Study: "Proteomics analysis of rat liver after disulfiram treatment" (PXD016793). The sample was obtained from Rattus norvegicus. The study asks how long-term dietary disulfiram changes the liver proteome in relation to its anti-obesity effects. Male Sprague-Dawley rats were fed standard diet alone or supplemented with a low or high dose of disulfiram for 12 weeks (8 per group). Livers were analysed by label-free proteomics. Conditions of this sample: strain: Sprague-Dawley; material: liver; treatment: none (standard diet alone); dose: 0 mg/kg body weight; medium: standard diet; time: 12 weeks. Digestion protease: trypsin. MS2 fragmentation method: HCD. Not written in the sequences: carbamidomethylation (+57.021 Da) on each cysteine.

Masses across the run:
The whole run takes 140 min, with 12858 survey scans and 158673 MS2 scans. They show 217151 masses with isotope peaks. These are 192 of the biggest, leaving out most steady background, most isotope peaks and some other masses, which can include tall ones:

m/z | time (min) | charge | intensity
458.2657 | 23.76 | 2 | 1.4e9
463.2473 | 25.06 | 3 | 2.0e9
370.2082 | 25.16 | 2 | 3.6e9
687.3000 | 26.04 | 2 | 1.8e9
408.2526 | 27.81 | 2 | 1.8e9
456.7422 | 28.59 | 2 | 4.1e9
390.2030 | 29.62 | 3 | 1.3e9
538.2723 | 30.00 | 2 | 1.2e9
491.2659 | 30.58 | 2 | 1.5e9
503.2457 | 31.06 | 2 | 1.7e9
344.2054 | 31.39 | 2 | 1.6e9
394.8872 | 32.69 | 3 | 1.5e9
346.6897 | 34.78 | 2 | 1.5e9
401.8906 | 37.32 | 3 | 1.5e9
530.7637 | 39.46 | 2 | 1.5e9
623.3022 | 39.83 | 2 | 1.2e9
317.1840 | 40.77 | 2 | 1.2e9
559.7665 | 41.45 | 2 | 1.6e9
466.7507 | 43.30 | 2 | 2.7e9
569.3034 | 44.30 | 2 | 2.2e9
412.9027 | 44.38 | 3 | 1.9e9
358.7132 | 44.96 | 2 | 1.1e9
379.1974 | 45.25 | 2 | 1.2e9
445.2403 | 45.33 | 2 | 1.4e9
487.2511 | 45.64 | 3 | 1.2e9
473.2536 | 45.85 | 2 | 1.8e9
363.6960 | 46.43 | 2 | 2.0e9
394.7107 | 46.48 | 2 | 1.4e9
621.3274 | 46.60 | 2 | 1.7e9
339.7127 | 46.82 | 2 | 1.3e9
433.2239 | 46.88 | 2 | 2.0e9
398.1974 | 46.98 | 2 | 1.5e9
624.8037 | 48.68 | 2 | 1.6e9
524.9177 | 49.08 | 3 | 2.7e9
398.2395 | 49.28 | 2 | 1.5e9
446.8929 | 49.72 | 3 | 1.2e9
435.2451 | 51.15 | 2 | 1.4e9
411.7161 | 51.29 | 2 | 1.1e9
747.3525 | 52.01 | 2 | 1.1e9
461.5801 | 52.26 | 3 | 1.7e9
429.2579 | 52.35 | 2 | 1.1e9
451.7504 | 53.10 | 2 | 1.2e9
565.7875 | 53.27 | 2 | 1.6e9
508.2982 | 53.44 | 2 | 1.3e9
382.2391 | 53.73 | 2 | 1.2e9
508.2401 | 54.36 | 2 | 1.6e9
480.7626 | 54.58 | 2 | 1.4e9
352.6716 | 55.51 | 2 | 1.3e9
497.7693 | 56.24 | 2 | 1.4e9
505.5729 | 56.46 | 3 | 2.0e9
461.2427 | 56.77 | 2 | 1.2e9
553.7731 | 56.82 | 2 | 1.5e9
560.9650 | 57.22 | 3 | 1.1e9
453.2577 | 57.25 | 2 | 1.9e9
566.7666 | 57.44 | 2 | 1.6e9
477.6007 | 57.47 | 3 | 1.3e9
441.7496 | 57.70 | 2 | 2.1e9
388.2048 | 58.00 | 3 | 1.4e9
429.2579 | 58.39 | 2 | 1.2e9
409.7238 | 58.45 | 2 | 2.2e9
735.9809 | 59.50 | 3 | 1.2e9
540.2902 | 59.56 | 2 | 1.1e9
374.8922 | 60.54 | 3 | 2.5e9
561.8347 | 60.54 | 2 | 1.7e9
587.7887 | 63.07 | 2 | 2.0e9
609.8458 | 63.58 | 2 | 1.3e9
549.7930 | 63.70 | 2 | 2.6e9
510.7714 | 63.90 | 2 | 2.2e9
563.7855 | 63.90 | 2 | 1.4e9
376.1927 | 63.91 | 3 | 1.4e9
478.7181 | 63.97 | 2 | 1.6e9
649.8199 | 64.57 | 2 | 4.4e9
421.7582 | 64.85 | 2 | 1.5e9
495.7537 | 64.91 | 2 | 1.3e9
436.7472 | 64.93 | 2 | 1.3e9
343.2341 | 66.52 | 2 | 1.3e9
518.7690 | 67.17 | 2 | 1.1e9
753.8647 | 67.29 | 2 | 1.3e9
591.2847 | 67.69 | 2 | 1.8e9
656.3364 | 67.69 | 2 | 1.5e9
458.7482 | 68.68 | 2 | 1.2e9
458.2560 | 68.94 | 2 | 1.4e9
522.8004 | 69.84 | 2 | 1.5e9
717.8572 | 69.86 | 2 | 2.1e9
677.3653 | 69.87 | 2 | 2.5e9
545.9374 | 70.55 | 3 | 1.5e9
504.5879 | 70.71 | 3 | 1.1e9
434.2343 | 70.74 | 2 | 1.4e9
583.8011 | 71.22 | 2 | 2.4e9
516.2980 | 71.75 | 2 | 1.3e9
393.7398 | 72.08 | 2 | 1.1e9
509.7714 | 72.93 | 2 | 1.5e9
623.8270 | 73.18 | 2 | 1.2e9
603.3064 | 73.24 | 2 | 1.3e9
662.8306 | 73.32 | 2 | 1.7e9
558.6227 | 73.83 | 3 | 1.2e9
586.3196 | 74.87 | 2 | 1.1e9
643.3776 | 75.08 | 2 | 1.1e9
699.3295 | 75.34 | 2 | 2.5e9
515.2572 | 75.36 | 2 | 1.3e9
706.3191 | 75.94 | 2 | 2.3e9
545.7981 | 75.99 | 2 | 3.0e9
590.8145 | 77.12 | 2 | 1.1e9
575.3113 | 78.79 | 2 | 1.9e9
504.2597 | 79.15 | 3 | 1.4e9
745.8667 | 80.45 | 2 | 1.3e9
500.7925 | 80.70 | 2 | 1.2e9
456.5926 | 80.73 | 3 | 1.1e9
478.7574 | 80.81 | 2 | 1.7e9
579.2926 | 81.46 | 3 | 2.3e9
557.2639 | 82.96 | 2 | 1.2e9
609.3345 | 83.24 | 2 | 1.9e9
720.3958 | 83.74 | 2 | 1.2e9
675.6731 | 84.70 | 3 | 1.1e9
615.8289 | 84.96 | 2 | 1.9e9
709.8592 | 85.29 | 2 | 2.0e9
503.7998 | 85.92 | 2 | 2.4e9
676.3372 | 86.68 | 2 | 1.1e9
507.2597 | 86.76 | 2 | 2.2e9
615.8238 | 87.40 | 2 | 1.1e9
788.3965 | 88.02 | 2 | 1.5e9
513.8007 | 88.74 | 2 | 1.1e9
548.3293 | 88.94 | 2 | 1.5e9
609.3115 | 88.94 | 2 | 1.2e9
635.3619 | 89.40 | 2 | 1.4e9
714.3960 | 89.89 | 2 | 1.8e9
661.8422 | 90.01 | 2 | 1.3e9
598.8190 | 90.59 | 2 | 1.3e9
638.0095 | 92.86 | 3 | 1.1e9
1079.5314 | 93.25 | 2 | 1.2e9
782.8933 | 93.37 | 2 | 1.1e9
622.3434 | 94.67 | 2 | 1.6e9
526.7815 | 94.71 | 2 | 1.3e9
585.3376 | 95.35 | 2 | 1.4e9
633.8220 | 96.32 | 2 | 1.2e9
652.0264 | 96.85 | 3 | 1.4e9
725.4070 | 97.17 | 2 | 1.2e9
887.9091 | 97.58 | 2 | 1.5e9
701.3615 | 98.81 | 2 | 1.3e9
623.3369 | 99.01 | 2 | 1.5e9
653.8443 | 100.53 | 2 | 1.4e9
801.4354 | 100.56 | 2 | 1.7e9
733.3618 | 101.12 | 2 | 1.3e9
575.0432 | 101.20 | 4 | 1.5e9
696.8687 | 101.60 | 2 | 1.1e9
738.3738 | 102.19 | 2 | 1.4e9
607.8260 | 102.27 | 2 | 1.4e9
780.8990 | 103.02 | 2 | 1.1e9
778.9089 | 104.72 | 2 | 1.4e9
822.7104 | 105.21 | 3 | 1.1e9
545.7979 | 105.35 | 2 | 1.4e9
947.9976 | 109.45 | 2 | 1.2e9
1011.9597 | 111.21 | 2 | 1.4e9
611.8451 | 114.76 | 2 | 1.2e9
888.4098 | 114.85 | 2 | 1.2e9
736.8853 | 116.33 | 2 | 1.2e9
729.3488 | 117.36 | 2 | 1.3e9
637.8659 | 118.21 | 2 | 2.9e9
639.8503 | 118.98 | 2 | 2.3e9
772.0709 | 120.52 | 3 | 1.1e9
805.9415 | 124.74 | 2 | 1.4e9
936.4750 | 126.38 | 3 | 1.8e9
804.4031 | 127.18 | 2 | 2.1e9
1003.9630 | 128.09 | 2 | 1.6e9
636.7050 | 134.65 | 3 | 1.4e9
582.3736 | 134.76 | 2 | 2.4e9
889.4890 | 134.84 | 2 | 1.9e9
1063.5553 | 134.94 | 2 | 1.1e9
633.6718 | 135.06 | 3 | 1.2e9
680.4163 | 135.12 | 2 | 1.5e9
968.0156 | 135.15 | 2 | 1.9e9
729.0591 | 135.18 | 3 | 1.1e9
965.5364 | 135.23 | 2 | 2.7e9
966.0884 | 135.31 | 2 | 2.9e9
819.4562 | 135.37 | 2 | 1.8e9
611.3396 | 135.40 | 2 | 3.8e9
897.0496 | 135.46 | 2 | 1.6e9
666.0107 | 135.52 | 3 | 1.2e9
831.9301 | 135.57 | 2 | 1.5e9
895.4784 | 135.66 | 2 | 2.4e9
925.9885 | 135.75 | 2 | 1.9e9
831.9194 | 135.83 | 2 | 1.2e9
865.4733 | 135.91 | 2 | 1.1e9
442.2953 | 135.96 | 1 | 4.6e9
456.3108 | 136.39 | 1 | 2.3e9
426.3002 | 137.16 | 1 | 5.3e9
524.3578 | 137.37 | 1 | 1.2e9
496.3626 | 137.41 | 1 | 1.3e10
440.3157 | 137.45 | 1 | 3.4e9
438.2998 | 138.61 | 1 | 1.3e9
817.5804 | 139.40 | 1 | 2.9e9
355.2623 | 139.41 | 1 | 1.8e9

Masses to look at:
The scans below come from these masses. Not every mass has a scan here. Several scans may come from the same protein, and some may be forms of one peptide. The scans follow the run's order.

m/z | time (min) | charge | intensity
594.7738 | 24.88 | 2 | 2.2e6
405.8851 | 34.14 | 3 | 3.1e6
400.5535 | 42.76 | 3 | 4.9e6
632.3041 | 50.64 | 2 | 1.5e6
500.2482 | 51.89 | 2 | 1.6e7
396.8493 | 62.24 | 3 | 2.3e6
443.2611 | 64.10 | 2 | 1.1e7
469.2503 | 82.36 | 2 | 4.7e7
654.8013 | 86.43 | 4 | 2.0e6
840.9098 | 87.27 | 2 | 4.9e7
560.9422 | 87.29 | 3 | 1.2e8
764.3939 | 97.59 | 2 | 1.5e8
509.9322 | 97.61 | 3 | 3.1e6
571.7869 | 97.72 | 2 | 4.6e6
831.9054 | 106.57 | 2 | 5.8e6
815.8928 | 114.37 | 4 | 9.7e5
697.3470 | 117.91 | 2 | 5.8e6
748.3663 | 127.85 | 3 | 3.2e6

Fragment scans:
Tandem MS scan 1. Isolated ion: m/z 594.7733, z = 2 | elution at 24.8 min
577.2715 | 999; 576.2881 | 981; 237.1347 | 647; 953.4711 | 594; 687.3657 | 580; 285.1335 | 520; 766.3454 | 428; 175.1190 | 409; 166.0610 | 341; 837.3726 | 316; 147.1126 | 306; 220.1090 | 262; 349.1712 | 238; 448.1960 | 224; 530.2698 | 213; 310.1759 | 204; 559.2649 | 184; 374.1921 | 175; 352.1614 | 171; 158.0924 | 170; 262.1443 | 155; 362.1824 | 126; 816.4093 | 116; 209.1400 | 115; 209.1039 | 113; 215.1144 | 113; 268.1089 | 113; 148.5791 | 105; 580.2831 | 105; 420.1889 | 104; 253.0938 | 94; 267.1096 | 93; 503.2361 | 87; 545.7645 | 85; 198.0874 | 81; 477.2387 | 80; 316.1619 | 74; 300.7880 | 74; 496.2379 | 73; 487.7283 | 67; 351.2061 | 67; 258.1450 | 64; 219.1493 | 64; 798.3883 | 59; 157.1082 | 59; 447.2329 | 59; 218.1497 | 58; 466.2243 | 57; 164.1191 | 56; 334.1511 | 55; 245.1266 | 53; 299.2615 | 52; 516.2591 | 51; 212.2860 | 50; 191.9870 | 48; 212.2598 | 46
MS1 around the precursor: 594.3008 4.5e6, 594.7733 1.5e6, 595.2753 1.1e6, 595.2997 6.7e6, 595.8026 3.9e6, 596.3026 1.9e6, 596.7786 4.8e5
Annotated peaks: y1-H2O+ 157.1082, y1-NH3+ 158.0924, y1+ 175.1190, b3-H2O+ 334.1511, b3+ 352.1614, y9++ 487.7283, y5+ 580.2831, y7+ 766.3454
Best candidate: VDHAGEYGANR [strong, 85%]; alternatively something else [very weak, 15%]
Further peaks fit a co-eluting peptide: VHHEPQLSDK [z=2] - y1+ 147.1126, b2+ 237.1347, y3+ 349.1712, b3+ 374.1921, b4+ 503.2361, y6+ 687.3657, y7+ 816.4093, y8+ 953.4711

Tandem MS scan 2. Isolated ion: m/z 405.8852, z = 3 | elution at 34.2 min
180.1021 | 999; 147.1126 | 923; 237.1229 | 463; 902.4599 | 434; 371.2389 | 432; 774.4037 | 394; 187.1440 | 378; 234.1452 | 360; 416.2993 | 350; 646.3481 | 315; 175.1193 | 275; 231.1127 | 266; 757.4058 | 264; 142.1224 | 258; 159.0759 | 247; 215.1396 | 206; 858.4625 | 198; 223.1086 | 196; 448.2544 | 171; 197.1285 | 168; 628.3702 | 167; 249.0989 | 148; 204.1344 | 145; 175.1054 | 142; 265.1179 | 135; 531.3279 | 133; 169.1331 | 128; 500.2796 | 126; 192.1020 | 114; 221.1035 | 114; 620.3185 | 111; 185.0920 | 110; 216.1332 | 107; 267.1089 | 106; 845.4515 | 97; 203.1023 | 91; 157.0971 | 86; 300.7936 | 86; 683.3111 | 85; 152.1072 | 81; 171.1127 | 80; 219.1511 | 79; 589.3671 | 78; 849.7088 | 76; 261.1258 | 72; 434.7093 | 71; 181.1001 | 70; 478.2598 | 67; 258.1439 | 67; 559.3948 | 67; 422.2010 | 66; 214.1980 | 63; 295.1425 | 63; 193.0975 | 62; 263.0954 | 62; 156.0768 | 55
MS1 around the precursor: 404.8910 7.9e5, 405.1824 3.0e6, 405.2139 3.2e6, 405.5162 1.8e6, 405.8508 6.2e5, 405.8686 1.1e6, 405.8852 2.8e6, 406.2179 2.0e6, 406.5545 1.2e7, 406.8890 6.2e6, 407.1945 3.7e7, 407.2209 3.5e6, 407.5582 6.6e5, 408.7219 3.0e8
Annotated peaks: y1+ 175.1193, b2-CH4SO+ 197.1285, b2+ 261.1258, y3+ 371.2389, y8++ 478.2598, y4+ 500.2796, y5+ 628.3702, y6+ 757.4058, y7+ 858.4625
Best candidate: IM(+15.99)PTEKEPVR [strong, 90%]

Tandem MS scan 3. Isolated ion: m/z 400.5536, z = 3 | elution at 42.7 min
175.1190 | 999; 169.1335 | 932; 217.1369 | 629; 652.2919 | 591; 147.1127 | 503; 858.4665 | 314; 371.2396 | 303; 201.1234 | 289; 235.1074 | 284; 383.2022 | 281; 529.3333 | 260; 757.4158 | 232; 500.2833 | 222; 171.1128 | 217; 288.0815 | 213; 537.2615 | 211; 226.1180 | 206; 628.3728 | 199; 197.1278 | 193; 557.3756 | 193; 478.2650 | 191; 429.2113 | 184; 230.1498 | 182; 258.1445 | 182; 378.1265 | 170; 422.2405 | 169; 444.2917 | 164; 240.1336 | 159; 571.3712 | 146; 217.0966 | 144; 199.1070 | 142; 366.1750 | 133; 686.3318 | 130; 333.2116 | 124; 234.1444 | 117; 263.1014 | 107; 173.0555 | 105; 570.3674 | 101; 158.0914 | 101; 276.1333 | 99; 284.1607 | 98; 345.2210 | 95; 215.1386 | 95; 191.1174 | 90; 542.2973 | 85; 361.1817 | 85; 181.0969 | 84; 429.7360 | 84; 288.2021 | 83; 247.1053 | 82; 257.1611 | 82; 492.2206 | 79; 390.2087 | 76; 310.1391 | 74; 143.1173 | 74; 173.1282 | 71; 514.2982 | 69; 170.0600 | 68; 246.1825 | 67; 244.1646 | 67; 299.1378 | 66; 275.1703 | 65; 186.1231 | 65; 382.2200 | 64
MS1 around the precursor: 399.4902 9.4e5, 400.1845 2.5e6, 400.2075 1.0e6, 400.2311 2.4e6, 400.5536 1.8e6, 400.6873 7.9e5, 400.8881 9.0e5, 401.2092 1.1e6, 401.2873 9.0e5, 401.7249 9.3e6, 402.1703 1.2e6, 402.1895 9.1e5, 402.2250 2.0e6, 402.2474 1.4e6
Relative to scan 2, this peptide measures about 15.99 Da lighter. Shared peaks include that scan's y1+, y3+, y4+, y5+, y6+, y7+ and y8++.
Annotated peaks: y1-NH3+ 158.0914, y1+ 175.1190, y3++ 186.1231, a2+ 217.1369, y2-NH3+ 257.1611, y3+ 371.2396, y7++ 429.7360, y8++ 478.2650, y4+ 500.2833, y5+ 628.3728, y6+ 757.4158, y7+ 858.4665
Best candidate: IMPTEKEPVR [very strong, 99%]

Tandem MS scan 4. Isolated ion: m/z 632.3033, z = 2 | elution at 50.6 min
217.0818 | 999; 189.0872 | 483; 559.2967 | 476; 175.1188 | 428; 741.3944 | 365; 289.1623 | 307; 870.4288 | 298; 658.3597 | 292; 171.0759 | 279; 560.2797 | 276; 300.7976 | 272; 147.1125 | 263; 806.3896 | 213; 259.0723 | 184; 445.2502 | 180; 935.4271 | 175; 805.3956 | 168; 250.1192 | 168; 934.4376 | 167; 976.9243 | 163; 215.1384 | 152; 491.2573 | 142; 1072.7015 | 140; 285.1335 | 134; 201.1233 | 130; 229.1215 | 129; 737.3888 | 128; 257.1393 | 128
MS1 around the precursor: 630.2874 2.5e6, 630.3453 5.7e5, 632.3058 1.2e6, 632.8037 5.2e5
Annotated peaks: y1+ 175.1188, a2+ 189.0872, b2+ 217.0818, y4+ 445.2502, y5+ 559.2967, y6+ 658.3597, y7-CH4SO+ 741.3944, y7+ 805.3956, y8+ 934.4376
Best candidate: SELEM(+15.99)VNGNVR [very strong, 99%]

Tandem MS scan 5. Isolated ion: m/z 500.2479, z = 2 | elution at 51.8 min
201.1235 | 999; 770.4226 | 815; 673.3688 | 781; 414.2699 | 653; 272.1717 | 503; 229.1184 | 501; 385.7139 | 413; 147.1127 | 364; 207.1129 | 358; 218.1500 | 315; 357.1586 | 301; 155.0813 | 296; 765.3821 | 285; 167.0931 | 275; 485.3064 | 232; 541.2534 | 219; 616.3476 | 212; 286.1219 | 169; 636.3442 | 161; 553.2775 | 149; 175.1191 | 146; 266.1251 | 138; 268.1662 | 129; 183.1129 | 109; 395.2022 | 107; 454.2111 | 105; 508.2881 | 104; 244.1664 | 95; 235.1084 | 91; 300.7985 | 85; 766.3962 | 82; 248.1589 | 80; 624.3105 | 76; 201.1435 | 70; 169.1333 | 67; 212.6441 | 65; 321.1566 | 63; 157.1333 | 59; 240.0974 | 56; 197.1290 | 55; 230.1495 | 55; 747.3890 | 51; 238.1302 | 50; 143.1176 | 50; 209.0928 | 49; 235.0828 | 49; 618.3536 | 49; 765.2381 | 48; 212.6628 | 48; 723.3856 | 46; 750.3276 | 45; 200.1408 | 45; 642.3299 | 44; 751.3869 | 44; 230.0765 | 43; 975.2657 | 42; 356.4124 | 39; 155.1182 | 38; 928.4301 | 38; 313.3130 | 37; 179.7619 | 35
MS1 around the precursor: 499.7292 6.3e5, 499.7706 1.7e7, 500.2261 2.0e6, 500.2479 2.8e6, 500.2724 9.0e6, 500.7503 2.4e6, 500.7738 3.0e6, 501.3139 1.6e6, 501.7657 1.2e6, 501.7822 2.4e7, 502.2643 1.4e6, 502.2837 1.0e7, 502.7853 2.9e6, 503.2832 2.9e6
Annotated peaks: y1+ 175.1191, a2+ 207.1129, b2+ 235.1084, y2-NH3+ 321.1566, y3+ 395.2022, y4+ 508.2881, y5+ 636.3442, y6-H2O+ 747.3890, y6+ 765.3821
Best candidate: AYEQLGYR [moderate, 80%]; alternatively something else [very weak, 20%]

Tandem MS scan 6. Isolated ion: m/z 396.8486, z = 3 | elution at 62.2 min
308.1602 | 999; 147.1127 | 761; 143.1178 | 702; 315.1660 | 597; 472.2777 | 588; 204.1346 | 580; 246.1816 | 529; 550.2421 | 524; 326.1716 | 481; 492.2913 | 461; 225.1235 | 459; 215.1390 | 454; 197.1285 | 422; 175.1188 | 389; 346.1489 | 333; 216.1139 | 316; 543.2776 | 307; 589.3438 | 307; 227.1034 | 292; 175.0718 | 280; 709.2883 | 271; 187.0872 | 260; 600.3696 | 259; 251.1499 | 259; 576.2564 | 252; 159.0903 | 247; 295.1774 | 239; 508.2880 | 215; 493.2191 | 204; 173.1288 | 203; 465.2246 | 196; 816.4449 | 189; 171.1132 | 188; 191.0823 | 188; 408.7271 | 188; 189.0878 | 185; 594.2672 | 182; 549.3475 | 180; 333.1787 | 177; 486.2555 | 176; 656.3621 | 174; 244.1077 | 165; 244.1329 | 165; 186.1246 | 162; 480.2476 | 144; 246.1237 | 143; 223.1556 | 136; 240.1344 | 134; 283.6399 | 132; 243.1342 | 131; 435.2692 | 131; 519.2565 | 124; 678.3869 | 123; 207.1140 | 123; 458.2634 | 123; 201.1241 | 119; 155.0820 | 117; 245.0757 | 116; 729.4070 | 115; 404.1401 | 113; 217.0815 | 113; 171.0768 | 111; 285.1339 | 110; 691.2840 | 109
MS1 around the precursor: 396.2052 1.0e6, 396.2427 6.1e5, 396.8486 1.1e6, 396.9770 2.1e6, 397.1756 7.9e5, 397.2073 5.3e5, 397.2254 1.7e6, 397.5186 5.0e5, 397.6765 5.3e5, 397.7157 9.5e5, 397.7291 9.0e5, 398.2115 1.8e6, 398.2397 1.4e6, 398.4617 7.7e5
Annotated peaks: y1+ 147.1127, y2-H2O+ 186.1246, b2-H2O+ 191.0823, y2+ 204.1346, y3-H2O+ 315.1660, y3+ 333.1787, b3+ 346.1489, a4+ 465.2246, y4+ 480.2476, b4+ 493.2191, b5-H2O+ 576.2564, b5+ 594.2672, b6-H2O+ 691.2840, b6+ 709.2883
Best candidate: (-18.01)-EPHFTDFEGK [moderate, 65%]; alternatively something else [very weak, 35%]

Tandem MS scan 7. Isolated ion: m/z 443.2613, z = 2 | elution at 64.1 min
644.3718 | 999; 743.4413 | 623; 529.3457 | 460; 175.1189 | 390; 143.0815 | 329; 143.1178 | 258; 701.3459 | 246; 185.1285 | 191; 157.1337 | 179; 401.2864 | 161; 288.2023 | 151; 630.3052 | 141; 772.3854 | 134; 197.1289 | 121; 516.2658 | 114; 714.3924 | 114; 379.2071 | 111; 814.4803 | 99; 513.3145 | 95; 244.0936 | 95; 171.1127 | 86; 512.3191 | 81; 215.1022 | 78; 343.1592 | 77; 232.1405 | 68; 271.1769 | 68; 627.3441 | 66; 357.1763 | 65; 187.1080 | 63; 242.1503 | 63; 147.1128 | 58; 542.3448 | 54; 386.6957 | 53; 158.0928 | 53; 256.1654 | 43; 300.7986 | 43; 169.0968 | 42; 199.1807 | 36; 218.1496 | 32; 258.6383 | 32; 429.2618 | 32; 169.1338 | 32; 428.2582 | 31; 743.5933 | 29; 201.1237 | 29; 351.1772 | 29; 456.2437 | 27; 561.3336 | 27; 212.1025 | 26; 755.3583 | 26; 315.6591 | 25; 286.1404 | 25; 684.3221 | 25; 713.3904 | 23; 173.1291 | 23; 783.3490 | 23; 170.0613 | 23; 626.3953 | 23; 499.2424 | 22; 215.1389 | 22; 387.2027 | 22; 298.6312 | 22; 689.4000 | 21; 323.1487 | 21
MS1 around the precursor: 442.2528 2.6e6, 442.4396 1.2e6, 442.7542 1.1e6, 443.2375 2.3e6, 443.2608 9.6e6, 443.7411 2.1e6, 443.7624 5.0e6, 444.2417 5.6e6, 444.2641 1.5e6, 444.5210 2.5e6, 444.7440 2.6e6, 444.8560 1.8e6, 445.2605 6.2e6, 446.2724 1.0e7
Annotated peaks: b2+ 143.0815, internal AV-CO 143.1178, y1-NH3+ 158.0928, internal AV 171.1127, y1+ 175.1189, internal VD-CO 187.1080, internal VD 215.1022, b3+ 242.1503, internal DQ 244.0936, y2-NH3+ 271.1769, internal AVD 286.1404, y2+ 288.2023, internal VDQ 343.1592, b4+ 357.1763, y3+ 401.2864, internal VDQI 456.2437, y4-NH3+ 512.3191, y4+ 529.3457, y5-NH3+ 627.3441, y5+ 644.3718, y6+ 743.4413, y7+ 814.4803
Best candidate: AAVDQIIR [very strong, 99%]

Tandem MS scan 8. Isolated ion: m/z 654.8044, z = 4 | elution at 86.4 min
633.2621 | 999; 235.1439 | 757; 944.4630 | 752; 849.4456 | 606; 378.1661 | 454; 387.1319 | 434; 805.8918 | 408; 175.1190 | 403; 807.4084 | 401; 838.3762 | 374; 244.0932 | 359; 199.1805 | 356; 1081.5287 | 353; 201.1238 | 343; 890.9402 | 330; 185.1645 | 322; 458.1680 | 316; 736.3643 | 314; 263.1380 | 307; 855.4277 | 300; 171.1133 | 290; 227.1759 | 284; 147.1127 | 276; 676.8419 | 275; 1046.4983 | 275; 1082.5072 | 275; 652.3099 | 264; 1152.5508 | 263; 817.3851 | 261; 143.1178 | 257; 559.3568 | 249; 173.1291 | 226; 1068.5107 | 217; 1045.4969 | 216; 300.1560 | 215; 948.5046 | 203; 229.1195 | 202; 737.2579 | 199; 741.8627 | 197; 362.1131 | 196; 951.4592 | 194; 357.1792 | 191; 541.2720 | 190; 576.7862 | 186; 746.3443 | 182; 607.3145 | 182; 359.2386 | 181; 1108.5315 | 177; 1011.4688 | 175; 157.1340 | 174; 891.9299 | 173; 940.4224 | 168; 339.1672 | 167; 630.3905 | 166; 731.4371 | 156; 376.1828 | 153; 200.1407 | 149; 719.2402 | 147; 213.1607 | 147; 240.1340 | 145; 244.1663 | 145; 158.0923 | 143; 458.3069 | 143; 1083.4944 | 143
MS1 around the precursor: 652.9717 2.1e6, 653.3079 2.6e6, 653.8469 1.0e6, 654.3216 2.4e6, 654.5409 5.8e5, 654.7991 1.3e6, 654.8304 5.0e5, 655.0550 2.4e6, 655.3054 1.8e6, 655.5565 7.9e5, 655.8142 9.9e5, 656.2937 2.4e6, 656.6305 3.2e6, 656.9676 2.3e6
Annotated peaks: y1-NH3+ 158.0923, y1+ 175.1190, internal AVE 300.1560, b4-H2O+ 387.1319, b5-H2O+ 458.1680, y8++ 541.2720, y9++ 576.7862, y11++ 676.8419, b7-H2O+ 719.2402, b7+ 737.2579, y13++ 805.8918, y6+ 807.4084, y14++ 855.4277, y15++ 890.9402, y7+ 944.4630, y8+ 1081.5287, y9+ 1152.5508
Best candidate: EGAM(+15.99)ACTVAVEESIAHHYNNQIR [strong, 90%]

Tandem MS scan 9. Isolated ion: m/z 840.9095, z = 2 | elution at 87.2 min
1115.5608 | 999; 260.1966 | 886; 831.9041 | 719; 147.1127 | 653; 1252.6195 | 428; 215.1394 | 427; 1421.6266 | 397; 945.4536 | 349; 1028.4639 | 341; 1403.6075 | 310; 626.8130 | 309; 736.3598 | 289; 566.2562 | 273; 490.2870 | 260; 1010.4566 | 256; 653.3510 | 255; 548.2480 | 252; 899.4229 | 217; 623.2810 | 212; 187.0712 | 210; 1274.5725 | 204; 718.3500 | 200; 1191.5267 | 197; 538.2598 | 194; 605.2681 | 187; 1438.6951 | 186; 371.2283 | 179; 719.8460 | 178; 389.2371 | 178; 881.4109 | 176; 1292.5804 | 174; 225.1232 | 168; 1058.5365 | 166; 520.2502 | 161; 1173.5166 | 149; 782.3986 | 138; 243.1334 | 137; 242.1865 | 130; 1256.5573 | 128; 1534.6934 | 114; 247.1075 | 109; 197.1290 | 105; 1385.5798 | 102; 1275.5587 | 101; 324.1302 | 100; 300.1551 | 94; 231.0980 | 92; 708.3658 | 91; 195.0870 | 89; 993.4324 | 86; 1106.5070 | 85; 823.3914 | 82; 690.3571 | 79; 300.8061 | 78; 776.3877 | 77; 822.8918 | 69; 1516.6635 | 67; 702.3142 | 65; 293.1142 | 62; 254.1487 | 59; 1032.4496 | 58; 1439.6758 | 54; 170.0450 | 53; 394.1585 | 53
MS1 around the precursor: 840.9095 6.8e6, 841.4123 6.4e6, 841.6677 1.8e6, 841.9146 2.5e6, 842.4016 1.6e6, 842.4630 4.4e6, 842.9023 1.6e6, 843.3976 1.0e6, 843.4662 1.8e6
Annotated peaks: y1+ 147.1127, internal GE 187.0712, internal HG 195.0870, a2+ 215.1394, b2-H2O+ 225.1232, internal TE 231.0980, y2-H2O+ 242.1865, b2+ 243.1334, y2+ 260.1966, internal YE 293.1142, b3+ 300.1551, internal GEH 324.1302, y3-H2O+ 371.2283, y3+ 389.2371, internal EYT 394.1585, y4+ 490.2870, a5+ 538.2598, b5-H2O+ 548.2480, b5+ 566.2562, b6-H2O+ 605.2681, b6+ 623.2810, y10++ 626.8130, y5+ 653.3510, b12-H2O++ 702.3142, a7+ 708.3658, b7-H2O+ 718.3500, y12++ 719.8460, b7+ 736.3598, y13++ 776.3877, y6+ 782.3986, precursor-H2O++ 831.9041, b8-H2O+ 881.4109, b8+ 899.4229, y7+ 945.4536, b9-H2O+ 1010.4566, b9+ 1028.4639, y8+ 1058.5365, y9+ 1115.5608, b10-H2O+ 1173.5166, b10+ 1191.5267, y10+ 1252.6195, b11-H2O+ 1274.5725, b11+ 1292.5804, b12-H2O+ 1403.6075, b12+ 1421.6266, y12+ 1438.6951, b13+ 1534.6934
Best candidate: ELGEHGLYEYTELK [very strong, 99%]

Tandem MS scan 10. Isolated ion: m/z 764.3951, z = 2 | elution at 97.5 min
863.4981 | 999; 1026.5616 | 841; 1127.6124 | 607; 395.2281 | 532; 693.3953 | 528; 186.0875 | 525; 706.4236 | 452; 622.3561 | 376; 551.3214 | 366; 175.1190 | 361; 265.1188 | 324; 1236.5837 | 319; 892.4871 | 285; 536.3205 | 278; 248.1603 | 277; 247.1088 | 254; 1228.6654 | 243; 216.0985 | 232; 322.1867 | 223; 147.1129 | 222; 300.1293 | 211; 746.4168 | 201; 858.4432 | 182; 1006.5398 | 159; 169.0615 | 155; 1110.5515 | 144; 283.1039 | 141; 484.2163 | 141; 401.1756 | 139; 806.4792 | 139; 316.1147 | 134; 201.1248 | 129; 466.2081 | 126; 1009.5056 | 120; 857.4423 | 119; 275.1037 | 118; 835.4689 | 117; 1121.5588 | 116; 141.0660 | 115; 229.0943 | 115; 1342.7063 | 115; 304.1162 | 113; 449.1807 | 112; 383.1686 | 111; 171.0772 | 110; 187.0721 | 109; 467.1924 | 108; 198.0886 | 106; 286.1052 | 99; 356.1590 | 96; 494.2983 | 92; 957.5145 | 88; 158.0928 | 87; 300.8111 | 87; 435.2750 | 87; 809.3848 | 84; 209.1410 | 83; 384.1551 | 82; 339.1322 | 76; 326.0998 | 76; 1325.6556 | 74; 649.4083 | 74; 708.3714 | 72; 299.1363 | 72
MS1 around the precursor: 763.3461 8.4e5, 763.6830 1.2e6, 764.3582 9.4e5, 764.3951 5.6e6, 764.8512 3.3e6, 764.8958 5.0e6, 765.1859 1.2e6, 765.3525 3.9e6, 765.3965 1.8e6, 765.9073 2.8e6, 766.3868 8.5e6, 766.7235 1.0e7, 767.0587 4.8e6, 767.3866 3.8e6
Annotated peaks: y1+ 147.1129, a2+ 158.0928, b2-NH3+ 169.0615, b2+ 186.0875, internal NT-H2O 198.0886, internal NT 216.0985, internal NN 229.0943, internal TY-H2O 247.1088, y2+ 248.1603, internal TY 265.1188, b3-NH3+ 283.1039, b3+ 300.1293, b4-H2O+ 383.1686, b4-NH3+ 384.1551, y3+ 395.2281, b4+ 401.1756, b5-H2O+ 484.2163, y4+ 494.2983, y5+ 551.3214, y6+ 622.3561, y7+ 693.3953, y8+ 806.4792, y9+ 863.4981, y10+ 1026.5616, y11+ 1127.6124, y12+ 1228.6654, y13+ 1342.7063
Best candidate: ANNTTYGLAAGVFTK [very strong, 99%]

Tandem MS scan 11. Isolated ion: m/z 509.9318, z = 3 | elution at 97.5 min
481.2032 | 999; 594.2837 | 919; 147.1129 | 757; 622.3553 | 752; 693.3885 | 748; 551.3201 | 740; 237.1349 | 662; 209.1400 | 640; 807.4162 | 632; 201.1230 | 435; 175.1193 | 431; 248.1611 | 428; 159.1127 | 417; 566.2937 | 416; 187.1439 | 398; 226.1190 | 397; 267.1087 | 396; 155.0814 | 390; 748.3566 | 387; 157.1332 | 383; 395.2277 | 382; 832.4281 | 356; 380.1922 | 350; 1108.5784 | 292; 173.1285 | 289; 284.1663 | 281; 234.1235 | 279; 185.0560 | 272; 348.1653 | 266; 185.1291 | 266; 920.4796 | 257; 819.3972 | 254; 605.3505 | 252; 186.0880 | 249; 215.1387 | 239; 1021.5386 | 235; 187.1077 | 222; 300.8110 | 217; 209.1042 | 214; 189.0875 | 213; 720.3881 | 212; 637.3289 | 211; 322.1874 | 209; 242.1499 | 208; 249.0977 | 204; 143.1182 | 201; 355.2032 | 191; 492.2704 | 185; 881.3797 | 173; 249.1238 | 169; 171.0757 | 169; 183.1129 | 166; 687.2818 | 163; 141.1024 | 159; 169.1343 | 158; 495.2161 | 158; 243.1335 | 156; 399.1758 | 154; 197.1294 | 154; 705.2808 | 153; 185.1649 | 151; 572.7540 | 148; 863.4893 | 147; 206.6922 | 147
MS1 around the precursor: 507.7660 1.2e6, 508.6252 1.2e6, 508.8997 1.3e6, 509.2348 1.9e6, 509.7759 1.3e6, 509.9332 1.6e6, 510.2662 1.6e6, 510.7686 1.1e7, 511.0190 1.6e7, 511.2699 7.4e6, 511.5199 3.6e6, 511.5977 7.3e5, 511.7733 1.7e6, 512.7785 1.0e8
The same neutral mass as scan 10, at another charge and at about the same time. The peaks in common include that scan's b2+, y1+, y2+, y3+, y5+, y6+, y7+ and y9+.
Annotated peaks: y1+ 147.1129, b2+ 186.0880, internal GLA 242.1499, y2+ 248.1611, y3+ 395.2277, y5+ 551.3201, y6+ 622.3553, y7+ 693.3885, b7-NH3+ 705.2808, y9+ 863.4893
Best candidate: ANNTTYGLAAGVFTK [very strong, 99%]

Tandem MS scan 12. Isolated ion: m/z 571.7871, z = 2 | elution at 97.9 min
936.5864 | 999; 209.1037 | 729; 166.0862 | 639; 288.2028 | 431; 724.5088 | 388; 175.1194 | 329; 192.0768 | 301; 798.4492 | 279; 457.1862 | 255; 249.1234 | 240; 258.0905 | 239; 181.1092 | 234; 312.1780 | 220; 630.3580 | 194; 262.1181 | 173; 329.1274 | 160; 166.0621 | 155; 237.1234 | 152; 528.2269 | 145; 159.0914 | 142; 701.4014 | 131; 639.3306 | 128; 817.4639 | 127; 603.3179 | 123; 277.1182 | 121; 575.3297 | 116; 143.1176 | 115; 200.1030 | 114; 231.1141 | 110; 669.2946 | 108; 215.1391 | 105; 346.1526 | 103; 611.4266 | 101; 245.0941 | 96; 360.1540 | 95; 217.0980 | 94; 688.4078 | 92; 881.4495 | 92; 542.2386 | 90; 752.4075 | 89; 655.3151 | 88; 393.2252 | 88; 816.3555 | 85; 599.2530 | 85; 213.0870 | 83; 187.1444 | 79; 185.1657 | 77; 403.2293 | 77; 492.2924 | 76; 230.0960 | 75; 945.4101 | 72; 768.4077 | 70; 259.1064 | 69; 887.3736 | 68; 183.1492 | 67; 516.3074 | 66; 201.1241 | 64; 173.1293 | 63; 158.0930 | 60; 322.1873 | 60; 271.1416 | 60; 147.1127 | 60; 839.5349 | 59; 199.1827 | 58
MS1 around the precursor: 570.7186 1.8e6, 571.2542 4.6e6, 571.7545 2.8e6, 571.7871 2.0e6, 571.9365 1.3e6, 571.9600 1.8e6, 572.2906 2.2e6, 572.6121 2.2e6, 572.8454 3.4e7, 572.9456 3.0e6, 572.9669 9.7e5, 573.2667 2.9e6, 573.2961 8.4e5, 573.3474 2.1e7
Annotated peaks: y1-NH3+ 158.0930, y1+ 175.1194, b2-NH3+ 245.0941, b2+ 262.1181, y2+ 322.1873, y3+ 393.2252, y4+ 492.2924, y5-CH4SO+ 575.3297, y5+ 639.3306, y6+ 752.4075, y7+ 881.4495
Best candidate: FNELM(+15.99)VAFR [strong, 90%]

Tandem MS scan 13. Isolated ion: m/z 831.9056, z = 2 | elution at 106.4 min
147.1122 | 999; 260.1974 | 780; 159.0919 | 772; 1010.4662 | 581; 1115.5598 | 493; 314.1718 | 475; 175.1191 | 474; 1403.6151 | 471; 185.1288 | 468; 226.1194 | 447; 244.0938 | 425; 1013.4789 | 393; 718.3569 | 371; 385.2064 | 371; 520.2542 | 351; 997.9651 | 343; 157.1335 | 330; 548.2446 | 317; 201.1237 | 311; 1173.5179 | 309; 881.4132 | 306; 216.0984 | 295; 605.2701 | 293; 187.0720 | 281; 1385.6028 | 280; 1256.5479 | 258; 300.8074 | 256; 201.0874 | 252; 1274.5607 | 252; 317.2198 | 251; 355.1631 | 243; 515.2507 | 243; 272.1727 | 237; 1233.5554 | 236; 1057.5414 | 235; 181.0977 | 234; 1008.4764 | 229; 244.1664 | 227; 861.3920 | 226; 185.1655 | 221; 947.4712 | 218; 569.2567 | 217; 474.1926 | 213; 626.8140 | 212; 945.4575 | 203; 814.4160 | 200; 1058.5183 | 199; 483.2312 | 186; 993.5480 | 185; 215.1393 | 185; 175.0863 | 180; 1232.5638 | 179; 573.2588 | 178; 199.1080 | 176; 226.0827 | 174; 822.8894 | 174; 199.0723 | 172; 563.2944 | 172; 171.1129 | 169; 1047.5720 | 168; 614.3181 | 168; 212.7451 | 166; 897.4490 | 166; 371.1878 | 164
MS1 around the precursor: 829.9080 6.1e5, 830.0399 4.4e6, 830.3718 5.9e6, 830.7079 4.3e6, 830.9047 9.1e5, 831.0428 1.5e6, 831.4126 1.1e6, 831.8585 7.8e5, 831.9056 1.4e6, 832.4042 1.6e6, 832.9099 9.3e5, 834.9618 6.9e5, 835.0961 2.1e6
Compared with scan 9, the neutral mass is about 18.01 Da lighter. Shared peaks include that scan's y1+, y2+, y7+, y9+ and y10++. Shifted by that mass: scan 9's b5+ to 548.2446, b6+ to 605.2701, b7+ to 718.3569, b8+ to 881.4132, b9+ to 1010.4662.
Annotated peaks: y1+ 147.1122, y2+ 260.1974, a5+ 520.2542, b5+ 548.2446, internal LYEY 569.2567, b6+ 605.2701, y10++ 626.8140, b7+ 718.3569, precursor-H2O++ 822.8894, b8+ 881.4132, y7+ 945.4575, b9+ 1010.4662, y9+ 1115.5598, b10+ 1173.5179, b11-H2O+ 1256.5479, b11+ 1274.5607, b12-H2O+ 1385.6028, b12+ 1403.6151
Best candidate: (-18.01)-ELGEHGLYEYTELK [weak, 50%]; alternatively something else [weak, 50%]

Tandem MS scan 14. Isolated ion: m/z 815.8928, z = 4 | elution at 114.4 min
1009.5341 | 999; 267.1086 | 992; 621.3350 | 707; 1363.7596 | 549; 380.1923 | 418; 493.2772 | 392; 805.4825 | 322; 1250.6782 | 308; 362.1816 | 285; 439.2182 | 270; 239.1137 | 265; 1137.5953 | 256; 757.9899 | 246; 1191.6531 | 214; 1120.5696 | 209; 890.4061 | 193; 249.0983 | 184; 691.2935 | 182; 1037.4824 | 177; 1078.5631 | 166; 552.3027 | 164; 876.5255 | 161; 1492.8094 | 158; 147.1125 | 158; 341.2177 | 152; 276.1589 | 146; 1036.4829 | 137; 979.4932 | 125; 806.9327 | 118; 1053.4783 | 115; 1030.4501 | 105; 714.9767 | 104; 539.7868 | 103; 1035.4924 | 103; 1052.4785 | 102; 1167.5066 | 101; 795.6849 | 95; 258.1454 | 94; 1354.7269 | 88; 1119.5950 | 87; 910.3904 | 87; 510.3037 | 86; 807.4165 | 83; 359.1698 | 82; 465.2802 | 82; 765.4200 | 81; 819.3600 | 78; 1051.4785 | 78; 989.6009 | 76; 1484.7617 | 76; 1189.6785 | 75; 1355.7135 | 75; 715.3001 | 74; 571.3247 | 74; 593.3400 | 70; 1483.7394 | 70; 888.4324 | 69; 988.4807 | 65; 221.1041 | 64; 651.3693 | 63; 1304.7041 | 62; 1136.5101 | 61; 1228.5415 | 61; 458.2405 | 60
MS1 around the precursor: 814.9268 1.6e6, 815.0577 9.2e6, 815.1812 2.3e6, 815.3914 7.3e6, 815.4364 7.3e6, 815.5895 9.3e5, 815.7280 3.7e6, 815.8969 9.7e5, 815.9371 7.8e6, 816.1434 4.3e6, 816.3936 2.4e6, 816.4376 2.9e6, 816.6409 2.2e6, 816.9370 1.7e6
Annotated peaks: y1+ 147.1125, b17+++ 691.2935, b18+++ 714.9767, b19+++ 757.9899, b20+++ 795.6849, y7+ 805.4825, b21+++ 819.3600, y8+ 876.5255, b15++ 910.3904, y9+ 989.6009, b8+ 1030.4501, b9+ 1167.5066, y11+ 1189.6785, b21++ 1228.5415, y12+ 1304.7041
Best candidate: (-17.03)-QFRDEELEHHDTGLEHDAELAPAYTLLK [strong, 90%]
Further peaks fit a co-eluting peptide: HELLQPFNVLYEK [z=2] - b2+ 267.1086, b3+ 380.1923, y3+ 439.2182, b4+ 493.2772, y4+ 552.3027, b5+ 621.3350, y5+ 651.3693, b8+ 979.4932, y8+ 1009.5341, b9+ 1078.5631, y9+ 1137.5953, b10+ 1191.6531, y10+ 1250.6782, y11+ 1363.7596, y12+ 1492.8094

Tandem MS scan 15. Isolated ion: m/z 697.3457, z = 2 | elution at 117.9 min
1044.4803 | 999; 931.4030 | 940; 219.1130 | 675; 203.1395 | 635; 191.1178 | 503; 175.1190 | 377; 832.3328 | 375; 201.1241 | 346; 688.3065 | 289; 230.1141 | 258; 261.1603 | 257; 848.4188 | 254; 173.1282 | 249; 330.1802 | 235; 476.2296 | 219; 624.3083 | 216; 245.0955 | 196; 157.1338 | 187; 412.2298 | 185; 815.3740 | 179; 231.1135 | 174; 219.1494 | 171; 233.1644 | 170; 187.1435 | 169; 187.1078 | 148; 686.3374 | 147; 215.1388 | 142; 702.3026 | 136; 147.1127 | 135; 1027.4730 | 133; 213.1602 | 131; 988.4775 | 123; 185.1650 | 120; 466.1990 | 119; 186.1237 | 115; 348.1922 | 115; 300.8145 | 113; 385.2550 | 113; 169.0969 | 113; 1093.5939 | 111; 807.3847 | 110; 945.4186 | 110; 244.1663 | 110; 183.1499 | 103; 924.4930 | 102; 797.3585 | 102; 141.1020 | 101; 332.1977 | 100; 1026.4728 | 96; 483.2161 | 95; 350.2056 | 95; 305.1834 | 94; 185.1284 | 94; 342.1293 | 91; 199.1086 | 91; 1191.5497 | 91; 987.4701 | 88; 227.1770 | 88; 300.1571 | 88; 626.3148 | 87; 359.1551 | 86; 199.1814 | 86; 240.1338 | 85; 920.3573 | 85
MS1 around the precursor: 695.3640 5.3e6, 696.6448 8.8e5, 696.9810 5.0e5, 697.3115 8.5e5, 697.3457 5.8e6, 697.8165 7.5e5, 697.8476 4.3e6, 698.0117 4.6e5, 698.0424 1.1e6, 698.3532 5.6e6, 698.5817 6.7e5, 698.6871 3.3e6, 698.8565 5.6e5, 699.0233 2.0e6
Annotated peaks: y2-H2O+ 185.1284, y2+ 203.1395, b2+ 230.1141, y3-H2O+ 332.1977, b3-NH3+ 342.1293, y3+ 350.2056, b3+ 359.1551, b8++ 466.1990, b7+ 832.3328, b8+ 931.4030, b9-H2O+ 1026.4728, b9-NH3+ 1027.4730, b9+ 1044.4803, b10+ 1191.5497
Best candidate: TQEKDDDVLFAL [very strong, 99%]

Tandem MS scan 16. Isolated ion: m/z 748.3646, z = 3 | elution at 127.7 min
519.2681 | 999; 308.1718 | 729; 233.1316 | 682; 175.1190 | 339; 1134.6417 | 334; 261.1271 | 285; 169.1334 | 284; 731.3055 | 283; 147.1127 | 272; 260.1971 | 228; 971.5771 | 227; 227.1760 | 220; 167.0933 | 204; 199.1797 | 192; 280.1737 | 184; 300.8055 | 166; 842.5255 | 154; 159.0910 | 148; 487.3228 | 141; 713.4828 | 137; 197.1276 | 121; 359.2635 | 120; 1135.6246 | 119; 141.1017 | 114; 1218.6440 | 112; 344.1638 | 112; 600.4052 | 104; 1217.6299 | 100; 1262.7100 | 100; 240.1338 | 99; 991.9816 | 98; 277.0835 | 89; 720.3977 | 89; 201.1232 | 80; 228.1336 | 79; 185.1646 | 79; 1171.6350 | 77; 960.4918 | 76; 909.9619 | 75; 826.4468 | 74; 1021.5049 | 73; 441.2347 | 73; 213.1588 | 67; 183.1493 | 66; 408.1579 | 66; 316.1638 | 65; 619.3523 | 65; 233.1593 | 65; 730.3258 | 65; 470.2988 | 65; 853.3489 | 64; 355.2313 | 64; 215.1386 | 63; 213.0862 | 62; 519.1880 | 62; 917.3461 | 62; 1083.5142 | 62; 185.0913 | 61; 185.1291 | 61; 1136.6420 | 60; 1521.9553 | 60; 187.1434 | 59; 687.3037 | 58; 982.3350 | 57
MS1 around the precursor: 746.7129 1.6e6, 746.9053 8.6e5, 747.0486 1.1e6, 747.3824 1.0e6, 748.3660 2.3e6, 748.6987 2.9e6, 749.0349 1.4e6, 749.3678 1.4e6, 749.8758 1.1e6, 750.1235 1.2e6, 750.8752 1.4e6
Annotated peaks: y1+ 147.1127, b2-CH4SO+ 197.1276, a2+ 233.1316, y2+ 260.1971, b2+ 261.1271, b3-CH4SO+ 344.1638, internal LLQ 355.2313, y3+ 359.2635, b3+ 408.1579, y4-NH3+ 470.2988, y4+ 487.3228, b4-H2O+ 519.1880, y5+ 600.4052, y6+ 713.4828, y7+ 842.5255, y15-NH3++ 909.9619, y8+ 971.5771, y16++ 991.9816, y9+ 1134.6417
Best candidate: M(+15.99)LM(+15.99)EEDAEKYEELLQVIK [very strong, 99%]

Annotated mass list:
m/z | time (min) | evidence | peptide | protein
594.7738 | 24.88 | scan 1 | VDHAGEYGANR | Coq7
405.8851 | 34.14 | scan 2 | IM(+15.99)PTEKEPVR | Slc38a3
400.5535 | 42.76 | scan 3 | IMPTEKEPVR | Slc38a3
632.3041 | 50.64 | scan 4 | SELEM(+15.99)VNGNVR | Tom1
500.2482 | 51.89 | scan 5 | AYEQLGYR (uncertain) | Slc38a3, if the peptide is right
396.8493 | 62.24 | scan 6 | (-18.01)-EPHFTDFEGK (uncertain) | Slc38a3, if the peptide is right
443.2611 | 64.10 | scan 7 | AAVDQIIR | Coq7
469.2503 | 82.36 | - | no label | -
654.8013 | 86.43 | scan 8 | EGAM(+15.99)ACTVAVEESIAHHYNNQIR | Coq7
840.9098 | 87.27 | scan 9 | ELGEHGLYEYTELK | Aldh1a1
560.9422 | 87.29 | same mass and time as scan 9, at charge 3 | ELGEHGLYEYTELK | Aldh1a1
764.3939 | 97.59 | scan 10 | ANNTTYGLAAGVFTK | Aldh1a1
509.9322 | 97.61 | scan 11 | ANNTTYGLAAGVFTK | Aldh1a1
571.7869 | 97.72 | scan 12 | FNELM(+15.99)VAFR | Coq7
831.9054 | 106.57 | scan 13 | (-18.01)-ELGEHGLYEYTELK (uncertain) | Aldh1a1, if the peptide is right
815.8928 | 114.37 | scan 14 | (-17.03)-QFRDEELEHHDTGLEHDAELAPAYTLLK | Coq7
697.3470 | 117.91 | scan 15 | TQEKDDDVLFAL | Tom1
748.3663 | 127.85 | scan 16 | M(+15.99)LM(+15.99)EEDAEKYEELLQVIK | Coq7

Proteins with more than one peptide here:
- Scans 1, 7, 8, 12, 14 and 16: 6 peptides of NADPH-dependent 3-demethoxyubiquinone 3-hydroxylase, mitochondrial (Coq7, Q63619). These scans cover residues 47-65, 97-105 and 132-200 of its 217 residues.
- Scans 4 and 15: 2 peptides of Target of myb1 homolog (Chicken) (Tom1, Q5XI21). These scans cover residues 222-232 and 481-492 of its 492 residues.
- Scans 9, 10 and 11: 2 peptides of Aldehyde dehydrogenase 1A1 (Aldh1a1, P51647). These scans cover residues 421-435 and 477-490 of its 501 residues. Scan 13 may belong here too.